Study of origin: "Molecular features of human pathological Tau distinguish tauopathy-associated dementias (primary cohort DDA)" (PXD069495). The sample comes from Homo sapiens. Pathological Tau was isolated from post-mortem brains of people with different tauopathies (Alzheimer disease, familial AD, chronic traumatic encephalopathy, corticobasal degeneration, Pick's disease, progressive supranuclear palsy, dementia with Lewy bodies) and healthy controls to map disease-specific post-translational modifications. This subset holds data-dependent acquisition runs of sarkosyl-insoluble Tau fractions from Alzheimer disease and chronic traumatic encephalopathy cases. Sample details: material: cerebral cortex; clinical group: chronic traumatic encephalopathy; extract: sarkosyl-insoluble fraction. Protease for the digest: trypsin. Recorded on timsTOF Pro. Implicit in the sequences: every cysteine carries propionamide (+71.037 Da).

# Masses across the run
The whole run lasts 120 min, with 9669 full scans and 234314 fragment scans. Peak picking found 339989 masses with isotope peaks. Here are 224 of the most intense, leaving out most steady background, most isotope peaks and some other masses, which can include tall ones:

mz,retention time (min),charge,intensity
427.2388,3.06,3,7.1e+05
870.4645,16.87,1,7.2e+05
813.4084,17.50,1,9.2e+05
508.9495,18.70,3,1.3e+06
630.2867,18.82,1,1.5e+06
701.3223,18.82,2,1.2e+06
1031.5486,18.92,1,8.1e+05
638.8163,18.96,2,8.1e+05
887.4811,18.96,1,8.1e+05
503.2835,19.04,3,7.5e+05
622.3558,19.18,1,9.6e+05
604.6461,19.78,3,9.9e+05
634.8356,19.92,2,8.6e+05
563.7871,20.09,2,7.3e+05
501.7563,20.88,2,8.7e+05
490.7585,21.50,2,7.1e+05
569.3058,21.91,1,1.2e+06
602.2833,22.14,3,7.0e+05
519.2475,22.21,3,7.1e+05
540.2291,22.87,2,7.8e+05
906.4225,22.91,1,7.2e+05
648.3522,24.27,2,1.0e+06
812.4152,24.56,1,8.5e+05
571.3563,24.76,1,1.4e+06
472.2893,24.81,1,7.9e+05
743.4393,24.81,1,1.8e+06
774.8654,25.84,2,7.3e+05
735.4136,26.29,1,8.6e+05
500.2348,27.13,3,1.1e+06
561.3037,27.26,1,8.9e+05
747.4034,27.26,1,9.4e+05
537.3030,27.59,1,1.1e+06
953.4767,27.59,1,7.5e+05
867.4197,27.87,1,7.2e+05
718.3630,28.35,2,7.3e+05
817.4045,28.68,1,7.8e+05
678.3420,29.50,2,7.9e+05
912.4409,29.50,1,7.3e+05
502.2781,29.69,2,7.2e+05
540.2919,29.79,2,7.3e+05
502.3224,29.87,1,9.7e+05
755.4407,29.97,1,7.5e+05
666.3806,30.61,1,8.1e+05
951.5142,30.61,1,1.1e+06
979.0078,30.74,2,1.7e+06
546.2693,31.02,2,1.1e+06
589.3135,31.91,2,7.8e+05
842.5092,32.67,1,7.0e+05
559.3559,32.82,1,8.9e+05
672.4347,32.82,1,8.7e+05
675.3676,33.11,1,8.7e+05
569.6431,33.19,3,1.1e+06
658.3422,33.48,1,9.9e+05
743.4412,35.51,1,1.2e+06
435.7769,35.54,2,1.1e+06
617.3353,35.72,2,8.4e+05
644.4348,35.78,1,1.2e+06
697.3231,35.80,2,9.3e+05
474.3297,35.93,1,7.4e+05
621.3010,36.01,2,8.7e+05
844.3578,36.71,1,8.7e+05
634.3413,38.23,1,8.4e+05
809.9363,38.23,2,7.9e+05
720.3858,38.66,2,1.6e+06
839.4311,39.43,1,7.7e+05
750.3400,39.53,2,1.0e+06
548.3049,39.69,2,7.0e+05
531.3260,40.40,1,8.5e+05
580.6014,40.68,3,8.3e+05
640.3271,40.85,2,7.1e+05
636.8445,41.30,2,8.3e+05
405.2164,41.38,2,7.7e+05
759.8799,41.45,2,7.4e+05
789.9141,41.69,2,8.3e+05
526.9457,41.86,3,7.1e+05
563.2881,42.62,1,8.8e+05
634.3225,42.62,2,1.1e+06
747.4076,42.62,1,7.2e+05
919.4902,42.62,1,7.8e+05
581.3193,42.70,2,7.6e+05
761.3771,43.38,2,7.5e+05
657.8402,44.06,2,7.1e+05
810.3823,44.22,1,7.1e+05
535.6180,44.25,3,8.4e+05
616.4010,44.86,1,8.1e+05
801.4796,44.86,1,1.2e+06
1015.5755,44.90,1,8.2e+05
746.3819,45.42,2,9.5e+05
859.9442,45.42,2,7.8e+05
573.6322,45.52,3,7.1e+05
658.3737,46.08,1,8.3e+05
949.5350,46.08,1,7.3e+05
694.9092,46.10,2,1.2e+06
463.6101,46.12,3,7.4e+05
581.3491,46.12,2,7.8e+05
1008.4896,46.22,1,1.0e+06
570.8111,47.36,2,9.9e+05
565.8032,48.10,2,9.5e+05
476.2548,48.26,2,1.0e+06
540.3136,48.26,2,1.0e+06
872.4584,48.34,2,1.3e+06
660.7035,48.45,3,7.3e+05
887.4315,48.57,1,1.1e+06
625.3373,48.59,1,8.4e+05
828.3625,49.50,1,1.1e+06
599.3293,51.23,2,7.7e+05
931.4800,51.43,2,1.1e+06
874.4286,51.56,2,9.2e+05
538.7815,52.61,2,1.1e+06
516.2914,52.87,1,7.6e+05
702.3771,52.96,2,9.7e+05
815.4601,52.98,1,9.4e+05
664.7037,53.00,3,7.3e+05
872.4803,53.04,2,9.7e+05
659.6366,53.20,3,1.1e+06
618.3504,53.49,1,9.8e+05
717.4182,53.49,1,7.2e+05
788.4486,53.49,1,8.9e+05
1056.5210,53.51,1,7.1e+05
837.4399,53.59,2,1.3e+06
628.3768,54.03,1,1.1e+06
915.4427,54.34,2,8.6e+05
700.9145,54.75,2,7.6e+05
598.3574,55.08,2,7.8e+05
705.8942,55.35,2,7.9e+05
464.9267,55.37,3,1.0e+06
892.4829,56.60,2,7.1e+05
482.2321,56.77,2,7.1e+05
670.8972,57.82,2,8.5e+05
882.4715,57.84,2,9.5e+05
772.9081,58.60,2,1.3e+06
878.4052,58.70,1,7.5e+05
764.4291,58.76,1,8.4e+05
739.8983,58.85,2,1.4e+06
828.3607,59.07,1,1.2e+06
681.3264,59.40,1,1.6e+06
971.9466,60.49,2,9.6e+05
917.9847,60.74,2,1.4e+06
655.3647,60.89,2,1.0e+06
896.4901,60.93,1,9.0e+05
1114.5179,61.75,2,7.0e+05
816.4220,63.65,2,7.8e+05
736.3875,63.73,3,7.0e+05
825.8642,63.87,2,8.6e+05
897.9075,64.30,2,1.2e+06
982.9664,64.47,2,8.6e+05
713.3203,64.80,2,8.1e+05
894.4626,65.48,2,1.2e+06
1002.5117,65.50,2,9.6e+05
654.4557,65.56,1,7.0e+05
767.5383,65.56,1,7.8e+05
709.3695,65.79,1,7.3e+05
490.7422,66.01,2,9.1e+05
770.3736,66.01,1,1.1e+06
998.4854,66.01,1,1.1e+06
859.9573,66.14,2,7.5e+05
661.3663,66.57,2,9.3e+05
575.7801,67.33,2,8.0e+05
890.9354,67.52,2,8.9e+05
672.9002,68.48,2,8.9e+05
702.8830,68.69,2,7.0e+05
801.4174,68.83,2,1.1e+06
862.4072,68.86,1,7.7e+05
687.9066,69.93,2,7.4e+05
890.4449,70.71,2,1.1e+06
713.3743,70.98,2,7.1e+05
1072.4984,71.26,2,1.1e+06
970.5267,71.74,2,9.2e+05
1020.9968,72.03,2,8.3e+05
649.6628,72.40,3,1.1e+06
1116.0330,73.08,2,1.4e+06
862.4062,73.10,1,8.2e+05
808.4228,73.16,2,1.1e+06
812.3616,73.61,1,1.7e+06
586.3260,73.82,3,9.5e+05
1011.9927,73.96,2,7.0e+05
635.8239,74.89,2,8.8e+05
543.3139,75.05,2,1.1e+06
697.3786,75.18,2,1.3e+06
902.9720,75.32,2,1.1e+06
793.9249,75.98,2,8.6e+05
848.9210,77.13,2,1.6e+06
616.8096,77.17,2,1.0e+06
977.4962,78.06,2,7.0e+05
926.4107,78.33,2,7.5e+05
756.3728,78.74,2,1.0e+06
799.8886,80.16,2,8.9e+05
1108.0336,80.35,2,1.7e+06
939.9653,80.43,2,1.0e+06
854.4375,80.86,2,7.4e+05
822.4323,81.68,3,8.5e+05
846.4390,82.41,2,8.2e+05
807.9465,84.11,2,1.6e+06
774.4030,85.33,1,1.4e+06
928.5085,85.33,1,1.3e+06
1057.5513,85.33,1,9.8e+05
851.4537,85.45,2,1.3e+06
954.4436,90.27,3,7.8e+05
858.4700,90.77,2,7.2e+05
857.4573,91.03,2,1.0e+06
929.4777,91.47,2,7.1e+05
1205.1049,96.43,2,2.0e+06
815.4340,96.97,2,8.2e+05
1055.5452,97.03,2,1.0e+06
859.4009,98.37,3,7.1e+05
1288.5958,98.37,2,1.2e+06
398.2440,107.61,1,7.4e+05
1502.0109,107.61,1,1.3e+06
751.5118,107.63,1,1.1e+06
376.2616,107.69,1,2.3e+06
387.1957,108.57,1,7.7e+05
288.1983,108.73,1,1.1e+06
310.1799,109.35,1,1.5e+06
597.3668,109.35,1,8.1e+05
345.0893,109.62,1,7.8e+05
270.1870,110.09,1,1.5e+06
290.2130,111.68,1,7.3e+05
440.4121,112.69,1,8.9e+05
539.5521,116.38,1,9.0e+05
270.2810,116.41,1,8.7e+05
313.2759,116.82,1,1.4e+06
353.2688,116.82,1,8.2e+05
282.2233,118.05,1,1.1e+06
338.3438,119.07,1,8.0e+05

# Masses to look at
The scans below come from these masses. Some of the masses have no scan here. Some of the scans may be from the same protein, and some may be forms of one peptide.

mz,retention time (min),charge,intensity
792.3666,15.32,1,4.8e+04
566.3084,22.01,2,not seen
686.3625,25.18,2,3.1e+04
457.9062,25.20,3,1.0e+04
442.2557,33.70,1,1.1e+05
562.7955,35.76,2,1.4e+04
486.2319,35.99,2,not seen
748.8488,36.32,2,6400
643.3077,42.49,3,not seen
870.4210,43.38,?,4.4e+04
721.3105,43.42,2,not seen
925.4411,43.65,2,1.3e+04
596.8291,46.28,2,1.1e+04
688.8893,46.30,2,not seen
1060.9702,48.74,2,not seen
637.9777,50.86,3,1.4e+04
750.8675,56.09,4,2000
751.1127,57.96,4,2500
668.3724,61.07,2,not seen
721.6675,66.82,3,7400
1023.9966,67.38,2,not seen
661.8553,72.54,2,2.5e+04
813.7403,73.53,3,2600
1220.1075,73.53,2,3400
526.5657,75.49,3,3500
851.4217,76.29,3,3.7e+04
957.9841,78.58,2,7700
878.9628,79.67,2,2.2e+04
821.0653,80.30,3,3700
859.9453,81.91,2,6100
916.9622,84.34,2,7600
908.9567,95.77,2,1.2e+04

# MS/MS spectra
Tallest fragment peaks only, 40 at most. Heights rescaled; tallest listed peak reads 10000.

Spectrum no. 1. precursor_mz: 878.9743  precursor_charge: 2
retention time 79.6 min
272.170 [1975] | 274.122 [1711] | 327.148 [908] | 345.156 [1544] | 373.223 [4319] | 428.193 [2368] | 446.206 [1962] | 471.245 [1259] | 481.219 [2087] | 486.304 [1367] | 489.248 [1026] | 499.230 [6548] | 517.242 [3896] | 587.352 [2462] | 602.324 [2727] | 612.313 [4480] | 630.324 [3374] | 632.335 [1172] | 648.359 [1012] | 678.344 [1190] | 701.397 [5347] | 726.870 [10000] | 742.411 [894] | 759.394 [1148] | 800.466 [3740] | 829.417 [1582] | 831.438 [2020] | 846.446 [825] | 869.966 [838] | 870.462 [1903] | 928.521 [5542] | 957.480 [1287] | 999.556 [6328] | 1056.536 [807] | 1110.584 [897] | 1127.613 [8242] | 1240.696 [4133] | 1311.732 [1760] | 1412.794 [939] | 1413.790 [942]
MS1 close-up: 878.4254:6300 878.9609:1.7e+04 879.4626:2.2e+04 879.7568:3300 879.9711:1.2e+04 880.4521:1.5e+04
Peptide: SWATAIQAQVNTLTPR, 99%
Protein: Alpha-1-syntrophin (SNTA1, Q13424)
Peak labels:
| m/z | ion |
|---|---|
| 272.170 | y2 +PR |
| 373.223 | y3 +T |
| 486.304 | y4 +L |
| 587.352 | y5 +T |
| 701.397 | y6 +N |
| 800.466 | y7 +V |
| 928.521 | y8 +Q |
| 999.556 | y9 +A |
| 1127.613 | y10 +Q |
| 1240.696 | y11 +I |
| 1311.732 | y12 +A |
| 1412.794 | y13 +T |
| 742.411 | y14++ +A |
| 274.122 | b2 +SW |
| 345.156 | b3 +A |
| 446.206 | b4 +T |
| 517.242 | b5 +A |
| 630.324 | b6 +I |
| 829.417 | b8 +QA |
| 957.480 | b9 +Q |
| 1056.536 | b10 +V |
| 1110.584 | y10-NH3 |
| 327.148 | b3-H2O |
| 428.193 | b4-H2O |
| 499.230 | b5-H2O |
| 612.313 | b6-H2O |
| 489.248 | a5 |
| 869.966 | parent-H2O++ |
| 870.462 | parent-NH3++ |
| 1413.790 | y13 iso1 |

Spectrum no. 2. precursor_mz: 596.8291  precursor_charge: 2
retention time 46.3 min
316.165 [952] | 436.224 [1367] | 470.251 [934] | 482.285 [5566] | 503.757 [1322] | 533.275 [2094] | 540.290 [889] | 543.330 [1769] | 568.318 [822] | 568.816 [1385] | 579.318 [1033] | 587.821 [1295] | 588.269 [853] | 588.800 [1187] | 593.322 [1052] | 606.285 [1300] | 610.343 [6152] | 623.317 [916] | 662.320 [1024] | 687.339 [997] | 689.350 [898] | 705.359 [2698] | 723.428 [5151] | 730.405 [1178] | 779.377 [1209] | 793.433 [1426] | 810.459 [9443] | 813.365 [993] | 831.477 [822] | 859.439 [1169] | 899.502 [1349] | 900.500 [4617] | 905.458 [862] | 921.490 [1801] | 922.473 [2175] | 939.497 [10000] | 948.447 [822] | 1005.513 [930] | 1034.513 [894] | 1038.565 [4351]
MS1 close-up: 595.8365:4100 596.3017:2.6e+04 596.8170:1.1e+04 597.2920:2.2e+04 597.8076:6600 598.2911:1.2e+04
Peptide: GPVESLQGHLR, 99%
Protein: Lethal(2) giant larvae protein homolog 1 (LLGL1, Q15334)
Peak labels:
| m/z | ion |
|---|---|
| 482.285 | y4 |
| 610.343 | y5 +Q |
| 723.428 | y6 +L |
| 810.459 | y7 +S |
| 939.497 | y8 +E |
| 470.251 | y8++ |
| 1038.565 | y9 +V |
| 568.318 | y10++ +P |
| 905.458 | b9 |
| 593.322 | y5-NH3 |
| 793.433 | y7-NH3 |
| 921.490 | y8-H2O |
| 922.473 | y8-NH3 |
| 587.821 | parent-H2O++ |

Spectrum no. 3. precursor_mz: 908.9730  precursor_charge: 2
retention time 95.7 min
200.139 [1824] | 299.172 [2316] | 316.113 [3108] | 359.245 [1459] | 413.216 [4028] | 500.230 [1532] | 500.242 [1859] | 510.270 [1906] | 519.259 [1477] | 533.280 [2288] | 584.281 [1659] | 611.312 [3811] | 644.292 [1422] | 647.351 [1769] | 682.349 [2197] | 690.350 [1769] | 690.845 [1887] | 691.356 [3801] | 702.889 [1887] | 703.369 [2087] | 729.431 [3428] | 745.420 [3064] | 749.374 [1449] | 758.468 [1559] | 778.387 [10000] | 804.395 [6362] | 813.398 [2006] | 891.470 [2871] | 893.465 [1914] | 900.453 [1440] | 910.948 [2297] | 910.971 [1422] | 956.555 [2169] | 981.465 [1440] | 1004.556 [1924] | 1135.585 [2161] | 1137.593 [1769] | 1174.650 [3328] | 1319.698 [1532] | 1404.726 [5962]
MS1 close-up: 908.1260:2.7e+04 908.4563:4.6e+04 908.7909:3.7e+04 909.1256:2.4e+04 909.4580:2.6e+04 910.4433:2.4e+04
Peptide: NIANPTAMLLSASNMLR, 99%
Protein: Isocitrate dehydrogenase [NAD] subunit beta, mitochondrial (IDH3B, O43837)
Peak labels:
| m/z | ion |
|---|---|
| 533.280 | y4 |
| 691.356 | y6 +AS |
| 778.387 | y7 +S |
| 891.470 | y8 +L |
| 1004.556 | y9 +L |
| 1135.585 | y10 +M |
| 1404.726 | y13 +PTA |
| 299.172 | b3 +NIA |
| 413.216 | b4 +N |
| 510.270 | b5 +P |
| 611.312 | b6 +T |
| 682.349 | b7 +A |
| 813.398 | b8 +M |
| 200.139 | a2 |
| 900.453 | parent-NH3++ |

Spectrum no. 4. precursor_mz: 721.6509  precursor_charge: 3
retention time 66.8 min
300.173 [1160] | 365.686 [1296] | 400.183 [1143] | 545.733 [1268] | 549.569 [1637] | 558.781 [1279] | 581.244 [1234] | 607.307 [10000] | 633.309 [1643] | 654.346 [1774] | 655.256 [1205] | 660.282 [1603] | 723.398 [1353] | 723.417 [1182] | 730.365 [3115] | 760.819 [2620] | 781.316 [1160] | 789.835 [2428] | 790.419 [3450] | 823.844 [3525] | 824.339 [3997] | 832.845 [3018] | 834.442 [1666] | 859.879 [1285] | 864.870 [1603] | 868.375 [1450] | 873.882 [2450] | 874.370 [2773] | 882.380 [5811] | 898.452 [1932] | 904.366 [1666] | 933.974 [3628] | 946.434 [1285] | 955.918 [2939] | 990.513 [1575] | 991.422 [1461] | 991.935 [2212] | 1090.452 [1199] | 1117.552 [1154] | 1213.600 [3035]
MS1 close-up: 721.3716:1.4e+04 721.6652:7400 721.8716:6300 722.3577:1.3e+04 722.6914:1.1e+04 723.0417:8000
Peptide: DGAHHGPTMWAGTNSGSVFAY, 90%
Protein: Lethal(2) giant larvae protein homolog 1 (LLGL1, Q15334)
Peak labels:
| m/z | ion |
|---|---|
| 400.183 | y3 +FAY |
| 904.366 | b9 |
| 1090.452 | b10 +W |
| 545.733 | b10++ |
| 581.244 | b11++ +A |
| 660.282 | b13++ +GT |
| 760.819 | b15++ +NS |
| 832.845 | b17++ +GS |
| 882.380 | b18++ +V |
| 955.918 | b19++ +F |
| 991.422 | b20++ +A |
| 823.844 | b17-H2O++ |
| 824.339 | b17-NH3++ |
| 873.882 | b18-NH3++ |

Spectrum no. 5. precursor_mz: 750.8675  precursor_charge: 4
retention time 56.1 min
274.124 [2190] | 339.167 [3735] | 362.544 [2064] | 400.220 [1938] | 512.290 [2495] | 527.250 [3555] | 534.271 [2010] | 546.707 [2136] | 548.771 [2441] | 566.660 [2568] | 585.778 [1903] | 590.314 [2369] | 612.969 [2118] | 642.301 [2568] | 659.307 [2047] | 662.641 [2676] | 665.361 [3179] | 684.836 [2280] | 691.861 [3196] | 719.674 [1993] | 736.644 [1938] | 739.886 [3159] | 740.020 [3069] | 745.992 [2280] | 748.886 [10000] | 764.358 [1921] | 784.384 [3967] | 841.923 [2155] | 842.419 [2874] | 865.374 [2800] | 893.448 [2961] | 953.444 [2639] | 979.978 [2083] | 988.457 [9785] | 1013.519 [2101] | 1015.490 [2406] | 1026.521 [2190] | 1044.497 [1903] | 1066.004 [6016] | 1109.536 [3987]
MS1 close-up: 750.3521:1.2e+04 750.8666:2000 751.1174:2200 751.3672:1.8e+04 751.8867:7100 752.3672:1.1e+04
Peptide: AAEGVQEVSTACTWNGRPCSLSVHIDK, 60%
Protein: Alpha-1-syntrophin (SNTA1, Q13424), if the peptide is right
Peak labels:
| m/z | ion |
|---|---|
| 512.290 | y4 |
| 691.861 | y12++ |
| 748.886 | y13++ +N |
| 841.923 | y14++ +W |
| 953.444 | y25+++ |
| 784.384 | b8 |
| 739.886 | y13-H2O++ |
| 842.419 | y14++ iso1 |

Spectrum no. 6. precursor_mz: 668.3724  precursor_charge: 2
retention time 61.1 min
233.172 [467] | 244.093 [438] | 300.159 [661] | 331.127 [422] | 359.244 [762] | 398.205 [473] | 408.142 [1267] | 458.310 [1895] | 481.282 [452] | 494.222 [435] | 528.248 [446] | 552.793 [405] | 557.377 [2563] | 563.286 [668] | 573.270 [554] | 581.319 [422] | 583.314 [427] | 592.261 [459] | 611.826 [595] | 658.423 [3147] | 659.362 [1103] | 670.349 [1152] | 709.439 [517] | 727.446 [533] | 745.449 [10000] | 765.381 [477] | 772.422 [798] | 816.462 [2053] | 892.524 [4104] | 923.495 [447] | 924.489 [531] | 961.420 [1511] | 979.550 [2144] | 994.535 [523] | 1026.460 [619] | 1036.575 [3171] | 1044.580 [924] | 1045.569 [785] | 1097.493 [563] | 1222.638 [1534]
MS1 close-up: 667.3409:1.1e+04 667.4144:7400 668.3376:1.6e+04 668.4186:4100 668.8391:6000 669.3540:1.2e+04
Peptide: LGEGSFSTVVLAR, 99%
Protein: 3-phosphoinositide-dependent protein kinase 1 (PDPK1, O15530) (or a close relative)
Peak labels:
| m/z | ion |
|---|---|
| 359.244 | y3 +LAR |
| 458.310 | y4 +V |
| 557.377 | y5 +V |
| 658.423 | y6 +T |
| 745.449 | y7 +S |
| 892.524 | y8 +F |
| 979.550 | y9 +S |
| 1036.575 | y10 +G |
| 583.314 | y11++ +E |
| 1222.638 | y12 +G |
| 611.826 | y12++ |
| 300.159 | b3 +LGE |
| 727.446 | y7-H2O |
| 481.282 | y9-H2O++ |
| 573.270 | b6-H2O |
| 659.362 | parent-H2O++ |
| 244.093 | internal-GEG |
| 331.127 | internal-GEGS |

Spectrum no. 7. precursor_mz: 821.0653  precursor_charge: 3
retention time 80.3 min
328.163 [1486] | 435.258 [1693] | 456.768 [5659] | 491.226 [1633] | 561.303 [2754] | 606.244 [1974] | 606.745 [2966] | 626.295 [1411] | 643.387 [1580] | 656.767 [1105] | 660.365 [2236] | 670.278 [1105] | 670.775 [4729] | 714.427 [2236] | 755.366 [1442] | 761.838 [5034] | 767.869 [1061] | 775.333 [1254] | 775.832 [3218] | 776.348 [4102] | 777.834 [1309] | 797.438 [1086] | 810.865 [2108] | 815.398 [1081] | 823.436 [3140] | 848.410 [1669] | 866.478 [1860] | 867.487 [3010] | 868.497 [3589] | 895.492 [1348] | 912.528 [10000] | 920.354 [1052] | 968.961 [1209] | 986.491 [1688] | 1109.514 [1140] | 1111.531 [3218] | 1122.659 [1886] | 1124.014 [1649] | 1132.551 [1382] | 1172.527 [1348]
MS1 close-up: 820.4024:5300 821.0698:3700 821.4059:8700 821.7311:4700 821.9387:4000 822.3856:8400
Peptide: no peptide assigned

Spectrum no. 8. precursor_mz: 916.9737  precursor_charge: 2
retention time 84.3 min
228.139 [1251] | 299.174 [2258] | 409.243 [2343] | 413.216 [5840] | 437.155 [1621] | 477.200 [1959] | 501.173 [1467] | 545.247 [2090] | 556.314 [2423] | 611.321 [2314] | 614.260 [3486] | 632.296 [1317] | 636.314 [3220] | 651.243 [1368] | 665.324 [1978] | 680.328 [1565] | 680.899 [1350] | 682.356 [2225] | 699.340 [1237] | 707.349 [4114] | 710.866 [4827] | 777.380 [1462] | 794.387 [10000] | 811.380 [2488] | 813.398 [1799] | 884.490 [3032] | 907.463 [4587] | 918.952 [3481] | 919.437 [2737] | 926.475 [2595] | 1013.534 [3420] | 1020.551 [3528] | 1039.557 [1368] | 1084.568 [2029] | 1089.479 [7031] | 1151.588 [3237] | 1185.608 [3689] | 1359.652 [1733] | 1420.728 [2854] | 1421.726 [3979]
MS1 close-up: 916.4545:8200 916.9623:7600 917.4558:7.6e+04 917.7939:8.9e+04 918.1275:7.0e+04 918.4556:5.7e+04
Relative to scan 3, the neutral mass is about 16.00 Da heavier. Recurring here: that scan's b3, b4, b6, b7 and b8. Moved by the same mass: scan 3's y6 to 707.349, y7 to 794.387, y8 to 907.463, y9 to 1020.551, y10 to 1151.588.
Peptide: NIANPTAMLLSASNM(ox)LR, 99%
Protein: Isocitrate dehydrogenase [NAD] subunit beta, mitochondrial (IDH3B, O43837)
Peak labels:
| m/z | ion |
|---|---|
| 636.314 | y5 |
| 707.349 | y6 +A |
| 794.387 | y7 +S |
| 907.463 | y8 +L |
| 1020.551 | y9 +L |
| 1151.588 | y10 +M |
| 1420.728 | y13 +PTA |
| 710.866 | y13++ |
| 228.139 | b2 +NI |
| 299.174 | b3 +A |
| 413.216 | b4 +N |
| 611.321 | b6 +PT |
| 682.356 | b7 +A |
| 813.398 | b8 +M |
| 926.475 | b9 +L |
| 1039.557 | b10 +L |
| 665.324 | b7-NH3 |
| 1421.726 | y13 iso1 |

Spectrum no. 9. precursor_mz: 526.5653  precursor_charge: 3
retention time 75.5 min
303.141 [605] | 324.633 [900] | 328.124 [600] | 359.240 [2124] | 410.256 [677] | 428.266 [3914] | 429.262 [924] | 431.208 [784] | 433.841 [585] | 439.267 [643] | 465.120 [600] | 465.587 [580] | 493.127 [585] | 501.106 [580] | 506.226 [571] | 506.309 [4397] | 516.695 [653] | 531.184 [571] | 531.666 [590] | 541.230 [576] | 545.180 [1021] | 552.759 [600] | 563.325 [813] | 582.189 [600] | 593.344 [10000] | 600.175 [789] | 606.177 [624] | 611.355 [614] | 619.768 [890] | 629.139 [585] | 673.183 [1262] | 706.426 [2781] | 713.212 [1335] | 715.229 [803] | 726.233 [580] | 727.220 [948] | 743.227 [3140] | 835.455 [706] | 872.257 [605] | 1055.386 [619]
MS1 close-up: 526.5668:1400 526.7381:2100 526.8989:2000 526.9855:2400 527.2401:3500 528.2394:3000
Peptide: GSVPYDAELSFALR + an iron(III) ion in place of three protons (+52.911 Da) (site open), 40%
Protein: Alpha-1-syntrophin (SNTA1, Q13424), if the peptide is right
Peak labels:
| m/z | ion |
|---|---|
| 359.240 | y3 +ALR |
| 506.309 | y4 +F |
| 593.344 | y5 +S |
| 706.426 | y6 +L |
| 835.455 | y7 +E |
| 743.227 | b7 |
| 872.257 | b8 +E |
| 715.229 | a7 |
| 629.139 | internal-PYD(fe)AE |

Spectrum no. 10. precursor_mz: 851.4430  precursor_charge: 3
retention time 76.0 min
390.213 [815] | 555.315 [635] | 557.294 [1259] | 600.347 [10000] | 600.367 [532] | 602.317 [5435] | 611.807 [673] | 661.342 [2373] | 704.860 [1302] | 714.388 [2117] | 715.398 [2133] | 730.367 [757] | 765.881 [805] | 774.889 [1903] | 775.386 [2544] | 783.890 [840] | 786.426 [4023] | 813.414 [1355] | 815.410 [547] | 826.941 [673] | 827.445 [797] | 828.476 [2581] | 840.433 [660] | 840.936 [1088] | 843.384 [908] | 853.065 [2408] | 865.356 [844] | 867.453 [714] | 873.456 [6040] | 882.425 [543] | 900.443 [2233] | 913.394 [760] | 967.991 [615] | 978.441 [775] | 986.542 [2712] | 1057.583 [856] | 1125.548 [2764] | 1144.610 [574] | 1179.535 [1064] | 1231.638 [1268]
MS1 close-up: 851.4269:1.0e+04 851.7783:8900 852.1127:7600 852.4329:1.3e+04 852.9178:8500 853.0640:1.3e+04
Peptide: IVSAGEQQSPQPVSSALSWPITGGR, 99%
Protein: Lethal(2) giant larvae protein homolog 1 (LLGL1, Q15334)
Peak labels:
| m/z | ion |
|---|---|
| 390.213 | y4 |
| 600.347 | y6 +PI |
| 786.426 | y7 +W |
| 873.456 | y8 +S |
| 986.542 | y9 +L |
| 1057.583 | y10 +A |
| 1144.610 | y11 +S |
| 1231.638 | y12 +S |
| 714.388 | y14++ +PV |
| 826.941 | y16++ +PQ |
| 557.294 | b6 |
| 813.414 | b8 +QQ |
| 900.443 | b9 +S |
| 1125.548 | b11 +PQ |
| 882.425 | b9-H2O |
| 555.315 | internal-PVSSAL |
| 827.445 | y16++ iso1 |

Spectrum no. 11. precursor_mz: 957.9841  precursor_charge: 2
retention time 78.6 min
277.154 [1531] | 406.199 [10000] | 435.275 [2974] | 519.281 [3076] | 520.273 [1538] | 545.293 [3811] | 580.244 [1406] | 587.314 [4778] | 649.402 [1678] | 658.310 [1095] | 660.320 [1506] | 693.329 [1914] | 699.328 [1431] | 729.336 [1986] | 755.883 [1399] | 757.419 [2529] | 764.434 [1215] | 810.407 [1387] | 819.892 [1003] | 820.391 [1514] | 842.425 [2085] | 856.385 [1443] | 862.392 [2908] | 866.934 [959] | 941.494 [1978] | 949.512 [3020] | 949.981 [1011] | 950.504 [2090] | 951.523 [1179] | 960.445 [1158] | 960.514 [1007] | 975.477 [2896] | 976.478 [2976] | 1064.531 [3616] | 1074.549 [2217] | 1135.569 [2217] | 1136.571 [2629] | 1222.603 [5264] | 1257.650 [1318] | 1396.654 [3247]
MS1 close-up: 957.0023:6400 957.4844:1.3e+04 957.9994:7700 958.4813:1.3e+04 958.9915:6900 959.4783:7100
Peptide: YLEICSADGQDTLFLR, 90%
Protein: Alpha-1-syntrophin (SNTA1, Q13424)
Peak labels:
| m/z | ion |
|---|---|
| 435.275 | y3 +FLR |
| 649.402 | y5 +TL |
| 764.434 | y6 +D |
| 949.512 | y8 +GQ |
| 1064.531 | y9 +D |
| 1135.569 | y10 +A |
| 1222.603 | y11 +S |
| 1396.654 | y12 +C |
| 819.892 | y14++ +EI |
| 277.154 | b2 +YL |
| 406.199 | b3 +E |
| 519.281 | b4 +I |
| 693.329 | b5 +C |
| 820.391 | y14++ iso1 |
| 1136.571 | y10 iso1 |

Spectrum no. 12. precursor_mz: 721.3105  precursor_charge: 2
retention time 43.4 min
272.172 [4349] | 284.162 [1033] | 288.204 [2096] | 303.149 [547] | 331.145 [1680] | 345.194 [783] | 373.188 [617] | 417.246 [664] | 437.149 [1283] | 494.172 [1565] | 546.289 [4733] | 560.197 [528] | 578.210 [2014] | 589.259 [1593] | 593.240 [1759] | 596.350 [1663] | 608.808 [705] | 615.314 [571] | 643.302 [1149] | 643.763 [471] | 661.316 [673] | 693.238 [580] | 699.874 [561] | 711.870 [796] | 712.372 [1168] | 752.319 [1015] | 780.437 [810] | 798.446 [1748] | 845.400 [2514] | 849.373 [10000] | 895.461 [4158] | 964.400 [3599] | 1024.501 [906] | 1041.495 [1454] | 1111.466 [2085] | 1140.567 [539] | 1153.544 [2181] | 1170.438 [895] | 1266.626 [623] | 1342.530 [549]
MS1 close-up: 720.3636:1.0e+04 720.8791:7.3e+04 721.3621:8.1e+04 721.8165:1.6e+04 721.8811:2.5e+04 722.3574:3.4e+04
Peptide: VGCFDPYSDDPR, 99%
Protein: Lethal(2) giant larvae protein homolog 1 (LLGL1, Q15334)
Peak labels:
| m/z | ion |
|---|---|
| 272.172 | y2 +PR |
| 589.259 | y5 +SDD |
| 752.319 | y6 +Y |
| 849.373 | y7 +P |
| 964.400 | y8 +D |
| 1111.466 | y9 +F |
| 1342.530 | y11 +GC |
| 331.145 | b3 +VGC |
| 593.240 | b5 +FD |
| 1170.438 | b10 |
| 303.149 | a3 |
| 437.149 | internal-CFD |
| 494.172 | internal-GCFD |
| 578.210 | internal-PYSDD |

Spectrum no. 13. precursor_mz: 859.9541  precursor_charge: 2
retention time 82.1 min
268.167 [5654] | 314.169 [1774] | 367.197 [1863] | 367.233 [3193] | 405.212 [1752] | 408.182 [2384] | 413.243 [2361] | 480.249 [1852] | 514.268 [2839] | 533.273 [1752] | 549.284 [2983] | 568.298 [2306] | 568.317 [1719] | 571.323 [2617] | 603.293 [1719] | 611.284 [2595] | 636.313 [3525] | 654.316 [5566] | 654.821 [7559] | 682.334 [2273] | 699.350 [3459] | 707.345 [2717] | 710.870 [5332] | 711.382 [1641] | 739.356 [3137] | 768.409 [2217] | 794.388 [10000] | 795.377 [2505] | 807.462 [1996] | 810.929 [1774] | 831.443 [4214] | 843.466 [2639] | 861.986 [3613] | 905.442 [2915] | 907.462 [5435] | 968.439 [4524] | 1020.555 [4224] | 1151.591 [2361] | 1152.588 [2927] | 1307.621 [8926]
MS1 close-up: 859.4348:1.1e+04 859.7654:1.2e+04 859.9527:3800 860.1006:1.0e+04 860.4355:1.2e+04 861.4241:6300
Relative to scan 8, this peptide measures about 114.04 Da lighter. Recurring here: that scan's y5, y6, y7, y8, y9, y10 and y13++. Moved by the same mass: scan 8's b7 to 568.317 (b6 here), b8 to 699.350 (b7 here).
Peptide: IANPTAMLLSASNM(ox)LR, 99%
Protein: Isocitrate dehydrogenase [NAD] subunit beta, mitochondrial (IDH3B, O43837)
Peak labels:
| m/z | ion |
|---|---|
| 549.284 | y4 |
| 636.313 | y5 +S |
| 707.345 | y6 +A |
| 794.388 | y7 +S |
| 907.462 | y8 +L |
| 1020.555 | y9 +L |
| 1151.591 | y10 +M |
| 710.870 | y13++ +PTA |
| 568.317 | b6 |
| 699.350 | b7 +M |
| 843.466 | y8-CH4SO |
| 480.249 | b5-NH3 |
| 682.334 | b7-NH3 |
| 514.268 | internal-PTAML |
| 1152.588 | y10 iso1 |

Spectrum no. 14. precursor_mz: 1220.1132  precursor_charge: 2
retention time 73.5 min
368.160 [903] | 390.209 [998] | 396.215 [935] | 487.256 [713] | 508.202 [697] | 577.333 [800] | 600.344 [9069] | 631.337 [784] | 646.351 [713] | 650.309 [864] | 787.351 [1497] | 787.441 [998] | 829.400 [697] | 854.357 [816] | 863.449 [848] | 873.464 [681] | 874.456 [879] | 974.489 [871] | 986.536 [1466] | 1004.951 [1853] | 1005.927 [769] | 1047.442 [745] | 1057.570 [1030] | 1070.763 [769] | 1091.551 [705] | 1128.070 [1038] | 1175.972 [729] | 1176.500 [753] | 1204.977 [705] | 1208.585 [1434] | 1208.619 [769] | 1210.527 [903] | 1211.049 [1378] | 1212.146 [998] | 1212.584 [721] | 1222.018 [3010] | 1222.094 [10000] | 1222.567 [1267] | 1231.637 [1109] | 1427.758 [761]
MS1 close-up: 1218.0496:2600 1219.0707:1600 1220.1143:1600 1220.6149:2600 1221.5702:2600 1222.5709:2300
Relative to scan 10, this peptide measures about 113.10 Da lighter. The peaks in common include scan 10's y4, y6, y8, y9, y10 and y12. Moved by the same mass: that scan's b9 to 787.351 (b8 here).
Peptide: VSAGEQQSPQPVSSALSWPITGGR, 90%
Protein: Lethal(2) giant larvae protein homolog 1 (LLGL1, Q15334)
Peak labels:
| m/z | ion |
|---|---|
| 390.209 | y4 |
| 600.344 | y6 +PI |
| 873.464 | y8 +SW |
| 986.536 | y9 +L |
| 1057.570 | y10 +A |
| 1231.637 | y12 +SS |
| 1427.758 | y14 +PV |
| 1091.551 | y21++ |
| 787.351 | b8 |
| 1208.585 | b12 |

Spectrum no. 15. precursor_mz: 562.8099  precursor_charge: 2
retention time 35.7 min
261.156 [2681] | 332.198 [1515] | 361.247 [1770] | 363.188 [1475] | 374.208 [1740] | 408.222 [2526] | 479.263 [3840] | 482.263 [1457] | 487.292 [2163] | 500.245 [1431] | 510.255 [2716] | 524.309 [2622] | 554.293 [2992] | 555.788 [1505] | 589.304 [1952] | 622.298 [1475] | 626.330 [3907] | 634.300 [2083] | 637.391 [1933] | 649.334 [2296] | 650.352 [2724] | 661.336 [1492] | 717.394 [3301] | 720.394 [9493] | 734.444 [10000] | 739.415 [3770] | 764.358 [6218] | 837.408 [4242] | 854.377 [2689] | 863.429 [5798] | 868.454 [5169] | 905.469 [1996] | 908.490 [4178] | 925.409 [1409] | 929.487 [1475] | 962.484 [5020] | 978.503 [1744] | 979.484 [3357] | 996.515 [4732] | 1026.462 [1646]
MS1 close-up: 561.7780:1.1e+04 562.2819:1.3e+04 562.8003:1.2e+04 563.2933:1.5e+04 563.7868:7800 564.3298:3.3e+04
Peptide: KQELFAFNK, 99%
Protein: Lethal(2) giant larvae protein homolog 1 (LLGL1, Q15334)
Peak labels:
| m/z | ion |
|---|---|
| 261.156 | y2 +NK |
| 408.222 | y3 +F |
| 479.263 | y4 +A |
| 626.330 | y5 +F |
| 739.415 | y6 +L |
| 868.454 | y7 +E |
| 996.515 | y8 +Q |
| 717.394 | b6 |
| 978.503 | b8 +FN |
| 979.484 | y8-NH3 |
| 482.263 | b4-NH3 |
| 554.293 | parent-NH3++ |
| 332.198 | internal-LFA |

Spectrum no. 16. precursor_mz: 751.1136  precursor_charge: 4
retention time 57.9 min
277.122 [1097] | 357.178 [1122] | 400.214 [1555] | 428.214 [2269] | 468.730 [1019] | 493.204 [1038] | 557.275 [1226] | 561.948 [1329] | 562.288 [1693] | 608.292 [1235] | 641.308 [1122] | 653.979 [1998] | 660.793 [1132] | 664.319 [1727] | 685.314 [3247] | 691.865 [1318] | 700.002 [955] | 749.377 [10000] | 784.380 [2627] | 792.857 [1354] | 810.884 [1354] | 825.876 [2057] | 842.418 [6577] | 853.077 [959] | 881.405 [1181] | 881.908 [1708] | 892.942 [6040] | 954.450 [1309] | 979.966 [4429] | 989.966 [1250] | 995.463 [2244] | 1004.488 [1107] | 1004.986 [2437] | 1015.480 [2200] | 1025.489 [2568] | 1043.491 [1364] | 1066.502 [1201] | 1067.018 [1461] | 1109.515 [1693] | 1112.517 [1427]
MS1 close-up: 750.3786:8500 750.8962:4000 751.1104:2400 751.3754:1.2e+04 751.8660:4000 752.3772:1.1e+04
Peptide: AAEGVQEVSTACTWN(deam)GRPCSLSVHIDK, 85%
Protein: Alpha-1-syntrophin (SNTA1, Q13424)
Peak labels:
| m/z | ion |
|---|---|
| 691.865 | y12++ |
| 749.377 | y13++ +N(deam) |
| 842.418 | y14++ +W |
| 561.948 | y14+++ |
| 892.942 | y15++ +T |
| 979.966 | y16++ +C |
| 1015.480 | y17++ +A |
| 1109.515 | y19++ +ST |
| 428.214 | b5 |
| 685.314 | b7 +QE |
| 784.380 | b8 +V |
| 1043.491 | b11 +STA |
| 954.450 | b10-H2O |
| 1025.489 | b11-H2O |
| 357.178 | internal-VQE |
| 562.288 | y14+++ iso1 |

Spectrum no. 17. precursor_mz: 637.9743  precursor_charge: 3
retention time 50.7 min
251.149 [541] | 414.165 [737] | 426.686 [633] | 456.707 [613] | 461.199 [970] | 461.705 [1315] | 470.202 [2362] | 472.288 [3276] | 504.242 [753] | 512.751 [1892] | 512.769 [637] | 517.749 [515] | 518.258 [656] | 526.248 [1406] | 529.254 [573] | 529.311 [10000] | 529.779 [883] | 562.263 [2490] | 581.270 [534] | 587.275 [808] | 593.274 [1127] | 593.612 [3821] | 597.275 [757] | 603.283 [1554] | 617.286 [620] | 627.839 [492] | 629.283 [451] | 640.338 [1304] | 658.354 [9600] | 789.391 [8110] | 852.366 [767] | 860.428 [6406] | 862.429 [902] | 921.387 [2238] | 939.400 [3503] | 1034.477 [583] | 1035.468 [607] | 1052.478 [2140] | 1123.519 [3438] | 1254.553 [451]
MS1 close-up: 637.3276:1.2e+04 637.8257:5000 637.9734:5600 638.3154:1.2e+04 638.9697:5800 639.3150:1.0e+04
Peptide: CTLHPNDSLAMEGPLSR, 99%
Protein: Lethal(2) giant larvae protein homolog 1 (LLGL1, Q15334)
Peak labels:
| m/z | ion |
|---|---|
| 472.288 | y4 |
| 529.311 | y5 +G |
| 658.354 | y6 +E |
| 789.391 | y7 +M |
| 860.428 | y8 +A |
| 526.248 | b4 |
| 852.366 | b7 +PND |
| 426.686 | b7++ |
| 939.400 | b8 +S |
| 470.202 | b8++ |
| 1052.478 | b9 +L |
| 1123.519 | b10 +A |
| 562.263 | b10++ |
| 1254.553 | b11 +M |
| 640.338 | y6-H2O |
| 921.387 | b8-H2O |
| 461.199 | b8-H2O++ |
| 1034.477 | b9-H2O |
| 1035.468 | b9-NH3 |
| 251.149 | internal-LH |

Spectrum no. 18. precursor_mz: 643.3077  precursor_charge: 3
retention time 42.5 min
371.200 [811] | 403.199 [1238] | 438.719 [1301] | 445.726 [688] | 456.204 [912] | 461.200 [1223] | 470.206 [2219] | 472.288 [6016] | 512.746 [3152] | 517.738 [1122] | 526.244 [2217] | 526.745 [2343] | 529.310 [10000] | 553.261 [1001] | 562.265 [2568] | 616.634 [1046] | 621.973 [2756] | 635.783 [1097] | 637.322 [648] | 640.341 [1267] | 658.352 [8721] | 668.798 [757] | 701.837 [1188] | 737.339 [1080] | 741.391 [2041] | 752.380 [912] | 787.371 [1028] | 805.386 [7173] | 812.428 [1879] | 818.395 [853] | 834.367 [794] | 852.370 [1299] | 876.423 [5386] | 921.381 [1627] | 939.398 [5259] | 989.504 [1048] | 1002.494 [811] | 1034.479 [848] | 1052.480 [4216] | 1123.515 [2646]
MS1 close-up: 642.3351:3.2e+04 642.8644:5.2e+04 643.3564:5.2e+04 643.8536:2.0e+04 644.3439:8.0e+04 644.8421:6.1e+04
Against scan 17, the neutral mass is about 16.00 Da heavier. Recurring here: scan 17's b8, b8++, b9, b10, b10++, y4, y5 and y6. Shifted by that mass: that scan's y7 to 805.386, y8 to 876.423.
Peptide: CTLHPNDSLAM(ox)EGPLSR, 99%
Protein: Lethal(2) giant larvae protein homolog 1 (LLGL1, Q15334)
Peak labels:
| m/z | ion |
|---|---|
| 472.288 | y4 |
| 529.310 | y5 +G |
| 658.352 | y6 +E |
| 805.386 | y7 +M(ox) |
| 403.199 | y7++ |
| 876.423 | y8 +A |
| 438.719 | y8++ |
| 989.504 | y9 +L |
| 701.837 | y13++ |
| 526.244 | b4 |
| 737.339 | b6 +PN |
| 852.370 | b7 +D |
| 939.398 | b8 +S |
| 470.206 | b8++ |
| 1052.480 | b9 +L |
| 526.745 | b9++ |
| 1123.515 | b10 +A |
| 562.265 | b10++ |
| 635.783 | b11++ +M(ox) |
| 640.341 | y6-H2O |
| 741.391 | y7-CH4SO |
| 787.371 | y7-H2O |
| 371.200 | y7-CH4SO++ |
| 812.428 | y8-CH4SO |
| 818.395 | y15-NH3++ |
| 921.381 | b8-H2O |
| 461.200 | b8-H2O++ |
| 1034.479 | b9-H2O |
| 517.738 | b9-H2O++ |
| 553.261 | b10-H2O++ |
| 621.973 | parent-CH4SO+++ |

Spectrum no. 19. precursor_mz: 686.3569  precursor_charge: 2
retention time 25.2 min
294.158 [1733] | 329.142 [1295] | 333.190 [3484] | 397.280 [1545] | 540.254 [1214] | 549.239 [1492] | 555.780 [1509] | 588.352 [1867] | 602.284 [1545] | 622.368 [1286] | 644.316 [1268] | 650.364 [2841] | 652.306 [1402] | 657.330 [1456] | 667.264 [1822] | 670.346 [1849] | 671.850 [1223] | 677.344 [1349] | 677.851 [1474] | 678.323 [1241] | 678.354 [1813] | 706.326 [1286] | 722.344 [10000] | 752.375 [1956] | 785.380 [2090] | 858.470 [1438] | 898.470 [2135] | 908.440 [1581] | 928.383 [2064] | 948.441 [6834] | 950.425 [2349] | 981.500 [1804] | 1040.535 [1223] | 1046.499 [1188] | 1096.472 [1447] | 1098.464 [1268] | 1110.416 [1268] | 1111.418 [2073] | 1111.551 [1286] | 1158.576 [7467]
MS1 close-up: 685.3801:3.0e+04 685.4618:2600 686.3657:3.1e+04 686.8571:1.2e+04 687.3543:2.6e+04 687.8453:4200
Peptide: GRPLPEPYEASR, 90%
Protein: Lethal(2) giant larvae protein homolog 1 (LLGL1, Q15334)
Peak labels:
| m/z | ion |
|---|---|
| 333.190 | y3 +ASR |
| 722.344 | y6 +PYE |
| 948.441 | y8 +PE |
| 1158.576 | y10 +PL |
| 650.364 | b6 |
| 555.780 | b10++ |
| 294.158 | b3-NH3 |
| 622.368 | a6 |
| 677.344 | parent-H2O++ |
| 677.851 | parent-H2O++ iso1 |
| 678.354 | parent-H2O++ iso2 |

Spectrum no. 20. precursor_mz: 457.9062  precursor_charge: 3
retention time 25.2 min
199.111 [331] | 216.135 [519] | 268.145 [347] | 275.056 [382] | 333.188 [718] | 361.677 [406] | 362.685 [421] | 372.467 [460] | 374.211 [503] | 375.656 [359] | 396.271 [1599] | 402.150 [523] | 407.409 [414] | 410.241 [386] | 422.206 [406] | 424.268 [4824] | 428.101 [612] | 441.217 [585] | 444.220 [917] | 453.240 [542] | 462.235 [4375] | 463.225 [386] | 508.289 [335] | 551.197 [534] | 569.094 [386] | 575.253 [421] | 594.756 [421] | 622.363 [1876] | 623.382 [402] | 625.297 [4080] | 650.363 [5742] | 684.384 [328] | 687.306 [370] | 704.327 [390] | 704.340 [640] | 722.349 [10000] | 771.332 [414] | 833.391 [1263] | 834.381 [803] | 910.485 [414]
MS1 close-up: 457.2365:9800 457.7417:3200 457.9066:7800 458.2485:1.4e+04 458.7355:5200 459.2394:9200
Same neutral mass as scan 19, at another charge and at about the same time. Shared peaks include scan 19's b6, y3 and y6.
Peptide: GRPLPEPYEASR, 90%
Protein: Lethal(2) giant larvae protein homolog 1 (LLGL1, Q15334)
Peak labels:
| m/z | ion |
|---|---|
| 333.188 | y3 +ASR |
| 462.235 | y4 +E |
| 625.297 | y5 +Y |
| 722.349 | y6 +P |
| 361.677 | y6++ |
| 424.268 | b4 |
| 650.363 | b6 +PE |
| 374.211 | b7++ +P |
| 910.485 | b8 +Y |
| 444.220 | y4-H2O |
| 704.340 | y6-H2O |
| 833.391 | y7-H2O |
| 396.271 | a4 |

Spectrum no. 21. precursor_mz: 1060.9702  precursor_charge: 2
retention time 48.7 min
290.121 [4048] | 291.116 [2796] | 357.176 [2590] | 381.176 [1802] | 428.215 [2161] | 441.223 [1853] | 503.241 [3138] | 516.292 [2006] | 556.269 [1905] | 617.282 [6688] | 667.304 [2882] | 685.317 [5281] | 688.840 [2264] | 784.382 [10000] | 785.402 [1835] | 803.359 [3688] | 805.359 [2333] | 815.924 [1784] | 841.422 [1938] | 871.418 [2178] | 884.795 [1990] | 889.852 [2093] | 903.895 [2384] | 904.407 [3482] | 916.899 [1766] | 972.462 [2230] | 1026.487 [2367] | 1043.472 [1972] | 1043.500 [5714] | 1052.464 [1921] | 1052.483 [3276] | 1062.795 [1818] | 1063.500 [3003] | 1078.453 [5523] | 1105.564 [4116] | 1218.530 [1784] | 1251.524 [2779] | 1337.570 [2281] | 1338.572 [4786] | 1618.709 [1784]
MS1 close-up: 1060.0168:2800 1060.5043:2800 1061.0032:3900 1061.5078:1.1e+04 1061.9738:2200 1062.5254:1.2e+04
Relative to scan 16, this peptide measures about 880.50 Da lighter. The peaks in common include scan 16's b5, b7, b8 and b11.
Peptide: AAEGVQEVSTACTWNGRPC, 99%
Protein: Alpha-1-syntrophin (SNTA1, Q13424)
Peak labels:
| m/z | ion |
|---|---|
| 290.121 | y2 +PC |
| 503.241 | y4 +GR |
| 617.282 | y5 +N |
| 803.359 | y6 +W |
| 904.407 | y7 +T |
| 1078.453 | y8 +C |
| 1337.570 | y11 +STA |
| 428.215 | b5 |
| 556.269 | b6 +Q |
| 685.317 | b7 +E |
| 784.382 | b8 +V |
| 871.418 | b9 +S |
| 972.462 | b10 +T |
| 1043.500 | b11 +A |
| 1618.709 | b15 |
| 916.899 | y16-NH3++ |
| 667.304 | b7-H2O |
| 1052.464 | parent-NH3++ |
| 357.176 | internal-VQE |

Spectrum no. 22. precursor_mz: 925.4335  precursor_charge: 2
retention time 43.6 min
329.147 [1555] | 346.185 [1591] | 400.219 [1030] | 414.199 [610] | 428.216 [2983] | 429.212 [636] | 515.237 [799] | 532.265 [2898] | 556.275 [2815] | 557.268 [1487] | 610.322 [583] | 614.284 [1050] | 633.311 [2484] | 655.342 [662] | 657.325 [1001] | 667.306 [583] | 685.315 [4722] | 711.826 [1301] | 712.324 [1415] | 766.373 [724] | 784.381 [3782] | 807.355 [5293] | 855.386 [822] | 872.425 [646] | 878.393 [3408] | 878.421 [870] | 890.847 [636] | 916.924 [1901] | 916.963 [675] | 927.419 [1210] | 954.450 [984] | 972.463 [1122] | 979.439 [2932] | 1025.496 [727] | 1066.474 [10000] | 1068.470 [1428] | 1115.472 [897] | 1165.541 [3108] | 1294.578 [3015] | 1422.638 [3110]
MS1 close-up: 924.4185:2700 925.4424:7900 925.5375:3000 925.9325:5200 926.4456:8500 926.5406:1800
Against scan 21, this peptide measures about 271.07 Da lighter. The peaks in common include scan 21's b5, b6, b7, b8 and b10. Moved by the same mass: scan 21's y11 to 1066.474 (y9 here).
Peptide: AAEGVQEVSTACTWNGR, 99%
Protein: Alpha-1-syntrophin (SNTA1, Q13424)
Peak labels:
| m/z | ion |
|---|---|
| 346.185 | y3 +NGR |
| 532.265 | y4 +W |
| 633.311 | y5 +T |
| 807.355 | y6 +C |
| 878.393 | y7 +A |
| 979.439 | y8 +T |
| 1066.474 | y9 +S |
| 1165.541 | y10 +V |
| 1294.578 | y11 +E |
| 1422.638 | y12 +Q |
| 711.826 | y12++ |
| 329.147 | b4 |
| 428.216 | b5 +V |
| 556.275 | b6 +Q |
| 685.315 | b7 +E |
| 784.381 | b8 +V |
| 972.463 | b10 +ST |
| 515.237 | y4-NH3 |
| 667.306 | b7-H2O |
| 766.373 | b8-H2O |
| 954.450 | b10-H2O |
| 1025.496 | b11-H2O |
| 400.219 | a5 |
| 657.325 | a7 |
| 916.924 | parent-NH3++ |
| 414.199 | internal-EGVQ |
| 712.324 | y12++ iso1 |

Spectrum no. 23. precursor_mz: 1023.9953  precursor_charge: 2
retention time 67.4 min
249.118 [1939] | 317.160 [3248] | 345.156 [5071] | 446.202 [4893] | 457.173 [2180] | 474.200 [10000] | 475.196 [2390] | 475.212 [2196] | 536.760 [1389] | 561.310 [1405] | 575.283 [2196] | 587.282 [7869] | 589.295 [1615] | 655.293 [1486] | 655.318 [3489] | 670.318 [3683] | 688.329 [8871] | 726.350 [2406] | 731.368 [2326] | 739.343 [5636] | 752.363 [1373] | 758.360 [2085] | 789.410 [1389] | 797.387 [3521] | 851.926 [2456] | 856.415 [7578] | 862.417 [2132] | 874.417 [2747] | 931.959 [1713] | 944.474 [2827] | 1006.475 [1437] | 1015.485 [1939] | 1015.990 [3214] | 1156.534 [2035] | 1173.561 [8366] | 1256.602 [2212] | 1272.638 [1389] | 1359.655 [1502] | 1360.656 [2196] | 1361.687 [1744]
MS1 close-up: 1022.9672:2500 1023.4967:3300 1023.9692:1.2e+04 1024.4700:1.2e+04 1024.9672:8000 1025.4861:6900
Peptide: unknown

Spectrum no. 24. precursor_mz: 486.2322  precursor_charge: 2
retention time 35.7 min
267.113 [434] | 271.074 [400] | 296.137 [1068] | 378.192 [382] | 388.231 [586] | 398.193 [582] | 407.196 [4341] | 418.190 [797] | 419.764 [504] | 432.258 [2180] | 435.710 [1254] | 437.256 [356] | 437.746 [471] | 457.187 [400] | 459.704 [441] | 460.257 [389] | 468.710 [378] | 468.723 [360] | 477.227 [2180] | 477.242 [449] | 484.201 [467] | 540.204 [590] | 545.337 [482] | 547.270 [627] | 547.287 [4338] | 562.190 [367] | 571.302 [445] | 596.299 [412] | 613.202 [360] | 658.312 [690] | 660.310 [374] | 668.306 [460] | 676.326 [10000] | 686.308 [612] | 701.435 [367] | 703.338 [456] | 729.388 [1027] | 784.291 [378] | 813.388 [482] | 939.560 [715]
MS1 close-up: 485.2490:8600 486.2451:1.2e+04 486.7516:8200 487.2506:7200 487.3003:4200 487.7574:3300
Peptide: TGHEDGTVR, 99%
Protein: Lethal(2) giant larvae protein homolog 1 (LLGL1, Q15334) (or a close relative)
Peak labels:
| m/z | ion |
|---|---|
| 432.258 | y4 |
| 547.287 | y5 +D |
| 676.326 | y6 +E |
| 813.388 | y7 +H |
| 407.196 | y7++ |
| 435.710 | y8++ +G |
| 296.137 | b3 +TGH |
| 540.204 | b5 +ED |
| 658.312 | y6-H2O |
| 398.193 | y7-H2O++ |
| 477.227 | parent-H2O++ |

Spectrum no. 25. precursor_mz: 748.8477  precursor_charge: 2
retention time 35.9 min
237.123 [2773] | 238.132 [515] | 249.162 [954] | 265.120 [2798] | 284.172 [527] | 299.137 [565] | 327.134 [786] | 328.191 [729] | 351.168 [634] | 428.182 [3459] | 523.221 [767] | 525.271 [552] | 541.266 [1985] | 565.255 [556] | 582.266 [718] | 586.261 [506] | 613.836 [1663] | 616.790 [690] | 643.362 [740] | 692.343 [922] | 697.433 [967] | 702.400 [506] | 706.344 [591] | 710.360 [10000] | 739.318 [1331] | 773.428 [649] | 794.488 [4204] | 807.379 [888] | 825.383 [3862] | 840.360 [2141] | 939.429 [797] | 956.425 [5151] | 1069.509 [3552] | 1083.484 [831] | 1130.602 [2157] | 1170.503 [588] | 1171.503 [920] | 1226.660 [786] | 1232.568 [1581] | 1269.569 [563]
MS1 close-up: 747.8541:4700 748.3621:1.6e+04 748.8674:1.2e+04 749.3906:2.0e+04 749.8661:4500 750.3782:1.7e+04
Peptide: TYYLMDPSGNAHK, 99%
Protein: 3-phosphoinositide-dependent protein kinase 1 (PDPK1, O15530)
Peak labels:
| m/z | ion |
|---|---|
| 284.172 | y2 +HK |
| 710.360 | y7 |
| 825.383 | y8 +D |
| 956.425 | y9 +M |
| 1069.509 | y10 +L |
| 1232.568 | y11 +Y |
| 616.790 | y11++ |
| 265.120 | b2 +TY |
| 428.182 | b3 +Y |
| 541.266 | b4 +L |
| 692.343 | y7-H2O |
| 807.379 | y8-H2O |
| 237.123 | a2 |
| 299.137 | internal-YY-CO |
| 327.134 | internal-YY |
| 523.221 | internal-YLMD |

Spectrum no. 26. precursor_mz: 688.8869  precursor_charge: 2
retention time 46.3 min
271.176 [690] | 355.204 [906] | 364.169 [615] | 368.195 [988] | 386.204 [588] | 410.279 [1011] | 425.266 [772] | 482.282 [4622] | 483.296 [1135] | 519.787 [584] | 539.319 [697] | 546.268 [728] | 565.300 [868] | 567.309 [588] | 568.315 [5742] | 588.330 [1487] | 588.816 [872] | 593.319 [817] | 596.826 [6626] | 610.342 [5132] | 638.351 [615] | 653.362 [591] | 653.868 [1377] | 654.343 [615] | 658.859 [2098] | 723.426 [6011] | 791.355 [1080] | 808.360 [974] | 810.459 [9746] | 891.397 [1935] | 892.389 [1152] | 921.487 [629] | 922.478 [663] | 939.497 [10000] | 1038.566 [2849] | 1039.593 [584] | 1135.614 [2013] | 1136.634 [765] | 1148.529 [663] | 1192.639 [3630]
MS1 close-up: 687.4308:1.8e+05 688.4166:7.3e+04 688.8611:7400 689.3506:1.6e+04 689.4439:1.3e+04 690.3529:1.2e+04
Compared with scan 2, this peptide measures about 184.12 Da heavier. Recurring here: scan 2's y4, y5, y6, y7, y8, y9 and y10++.
Peptide: ALGPVESLQGHLR, 99%
Protein: Lethal(2) giant larvae protein homolog 1 (LLGL1, Q15334)
Peak labels:
| m/z | ion |
|---|---|
| 425.266 | y3 +HLR |
| 482.282 | y4 +G |
| 610.342 | y5 +Q |
| 723.426 | y6 +L |
| 810.459 | y7 +S |
| 939.497 | y8 +E |
| 1038.566 | y9 +V |
| 519.787 | y9++ |
| 1135.614 | y10 +P |
| 568.315 | y10++ |
| 1192.639 | y11 +G |
| 596.826 | y11++ |
| 653.362 | y12++ +L |
| 567.309 | b6 |
| 654.343 | b7 +S |
| 271.176 | y2-NH3 |
| 593.319 | y5-NH3 |
| 921.487 | y8-H2O |
| 922.478 | y8-NH3 |
| 539.319 | a6 |
| 386.204 | internal-SLQG |

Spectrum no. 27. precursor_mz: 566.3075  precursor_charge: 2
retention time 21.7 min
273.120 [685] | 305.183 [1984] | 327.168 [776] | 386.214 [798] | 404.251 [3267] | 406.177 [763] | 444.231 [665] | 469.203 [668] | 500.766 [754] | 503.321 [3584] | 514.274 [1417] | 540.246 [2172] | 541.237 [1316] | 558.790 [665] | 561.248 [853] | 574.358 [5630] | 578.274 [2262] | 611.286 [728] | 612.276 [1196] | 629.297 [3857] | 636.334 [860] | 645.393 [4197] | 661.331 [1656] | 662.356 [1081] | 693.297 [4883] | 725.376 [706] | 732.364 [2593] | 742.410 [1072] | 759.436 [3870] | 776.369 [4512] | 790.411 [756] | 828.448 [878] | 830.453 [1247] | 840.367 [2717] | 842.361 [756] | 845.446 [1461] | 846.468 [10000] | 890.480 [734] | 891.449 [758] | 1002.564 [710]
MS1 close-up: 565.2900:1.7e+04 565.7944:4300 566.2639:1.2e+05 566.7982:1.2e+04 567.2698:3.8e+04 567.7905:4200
Peptide: EGVSNAAVVSAK, 99%
Protein: Ectoderm-neural cortex protein 1 (ENC1, O14682)
Peak labels:
| m/z | ion |
|---|---|
| 305.183 | y3 +SAK |
| 404.251 | y4 +V |
| 503.321 | y5 +V |
| 574.358 | y6 +A |
| 645.393 | y7 +A |
| 759.436 | y8 +N |
| 846.468 | y9 +S |
| 1002.564 | y11 +GV |
| 629.297 | b7 |
| 742.410 | y8-NH3 |
| 469.203 | b5-H2O |
| 540.246 | b6-H2O |
| 611.286 | b7-H2O |
| 273.120 | internal-SNA |

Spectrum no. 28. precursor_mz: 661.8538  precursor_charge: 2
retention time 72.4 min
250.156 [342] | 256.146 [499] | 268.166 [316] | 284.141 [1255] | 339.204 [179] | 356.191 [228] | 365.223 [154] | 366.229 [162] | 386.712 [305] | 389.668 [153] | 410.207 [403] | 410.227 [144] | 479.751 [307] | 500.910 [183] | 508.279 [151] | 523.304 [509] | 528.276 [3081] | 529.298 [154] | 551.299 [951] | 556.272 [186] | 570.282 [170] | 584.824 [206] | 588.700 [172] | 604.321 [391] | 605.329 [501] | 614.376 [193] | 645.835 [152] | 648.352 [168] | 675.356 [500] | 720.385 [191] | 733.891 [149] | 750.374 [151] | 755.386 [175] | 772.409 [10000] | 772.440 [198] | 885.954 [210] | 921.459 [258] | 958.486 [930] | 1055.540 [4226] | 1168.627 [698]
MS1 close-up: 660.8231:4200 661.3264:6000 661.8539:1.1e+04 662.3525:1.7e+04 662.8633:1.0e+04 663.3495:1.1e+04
Peptide: GPLPWPAGFQPR, 99%
Protein: Lethal(2) giant larvae protein homolog 1 (LLGL1, Q15334)
Peak labels:
| m/z | ion |
|---|---|
| 604.321 | y5 |
| 675.356 | y6 +A |
| 772.409 | y7 +P |
| 386.712 | y7++ |
| 958.486 | y8 +W |
| 479.751 | y8++ |
| 1055.540 | y9 +P |
| 528.276 | y9++ |
| 1168.627 | y10 +L |
| 584.824 | y10++ |
| 268.166 | b3 +GPL |
| 365.223 | b4 +P |
| 551.299 | b5 +W |
| 648.352 | b6 +P |
| 755.386 | y7-NH3 |
| 250.156 | b3-H2O |
| 523.304 | a5 |
| 256.146 | internal-PW-CO |
| 284.141 | internal-PW |

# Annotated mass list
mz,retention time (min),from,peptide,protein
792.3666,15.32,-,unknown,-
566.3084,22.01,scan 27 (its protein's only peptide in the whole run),EGVSNAAVVSAK,ENC1 (rests on one peptide)
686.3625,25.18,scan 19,GRPLPEPYEASR,LLGL1
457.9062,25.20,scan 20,GRPLPEPYEASR,LLGL1
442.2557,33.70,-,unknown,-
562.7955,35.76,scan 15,KQELFAFNK,LLGL1
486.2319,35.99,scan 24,TGHEDGTVR,LLGL1 (or a close relative)
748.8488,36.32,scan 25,TYYLMDPSGNAHK,PDPK1
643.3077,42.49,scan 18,CTLHPNDSLAM(ox)EGPLSR,LLGL1
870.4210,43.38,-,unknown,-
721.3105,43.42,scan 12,VGCFDPYSDDPR,LLGL1
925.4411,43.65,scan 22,AAEGVQEVSTACTWNGR,SNTA1
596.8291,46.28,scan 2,GPVESLQGHLR,LLGL1
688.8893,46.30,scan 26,ALGPVESLQGHLR,LLGL1
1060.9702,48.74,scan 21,AAEGVQEVSTACTWNGRPC,SNTA1
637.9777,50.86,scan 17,CTLHPNDSLAMEGPLSR,LLGL1
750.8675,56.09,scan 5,AAEGVQEVSTACTWNGRPCSLSVHIDK (uncertain),"SNTA1, if the peptide is right"
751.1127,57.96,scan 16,AAEGVQEVSTACTWN(deam)GRPCSLSVHIDK,SNTA1
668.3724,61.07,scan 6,LGEGSFSTVVLAR,PDPK1 (or a close relative)
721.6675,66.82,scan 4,DGAHHGPTMWAGTNSGSVFAY,LLGL1
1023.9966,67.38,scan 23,unknown,-
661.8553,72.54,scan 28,GPLPWPAGFQPR,LLGL1
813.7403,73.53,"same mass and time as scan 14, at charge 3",VSAGEQQSPQPVSSALSWPITGGR,LLGL1
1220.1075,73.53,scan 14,VSAGEQQSPQPVSSALSWPITGGR,LLGL1
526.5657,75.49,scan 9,"GSVPYDAELSFALR and an iron(III) ion in place of three protons (+52.911 Da), position not fixed by the fragments (only a guess)","SNTA1, if the peptide is right"
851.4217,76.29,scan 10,IVSAGEQQSPQPVSSALSWPITGGR,LLGL1
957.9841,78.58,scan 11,YLEICSADGQDTLFLR,SNTA1
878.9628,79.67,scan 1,SWATAIQAQVNTLTPR,SNTA1
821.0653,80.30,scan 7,unknown,-
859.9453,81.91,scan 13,IANPTAMLLSASNM(ox)LR,IDH3B
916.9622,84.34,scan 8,NIANPTAMLLSASNM(ox)LR,IDH3B
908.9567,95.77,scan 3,NIANPTAMLLSASNMLR,IDH3B

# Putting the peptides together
- Scans 1, 11, 16, 21 and 22: 5 peptides of Alpha-1-syntrophin (SNTA1, Q13424). These scans cover residues 235-250, 259-274 and 403-429 of its 505 residues. Scans 5 and 9 may belong here too.
- Scans 2, 4, 10, 12, 14, 15, 17, 18, 19, 20, 24, 26 and 28: 11 peptides of Lethal(2) giant larvae protein homolog 1 (LLGL1, Q15334). These scans cover residues 19-27, 194-206, 412-436, 450-458, 503-514, 579-590, 636-652, 735-755 and 800-811 of its 1064 residues. 1 of the peptides could also come from a close relative.
- Scans 3, 8 and 13: 2 peptides of Isocitrate dehydrogenase [NAD] subunit beta, mitochondrial (IDH3B, O43837). These scans cover residues 318-334 of its 385 residues.
- Scans 6 and 25: 2 peptides of 3-phosphoinositide-dependent protein kinase 1 (PDPK1, O15530). These scans cover residues 88-100 and 522-534 of its 556 residues. 1 of the peptides could also come from a close relative.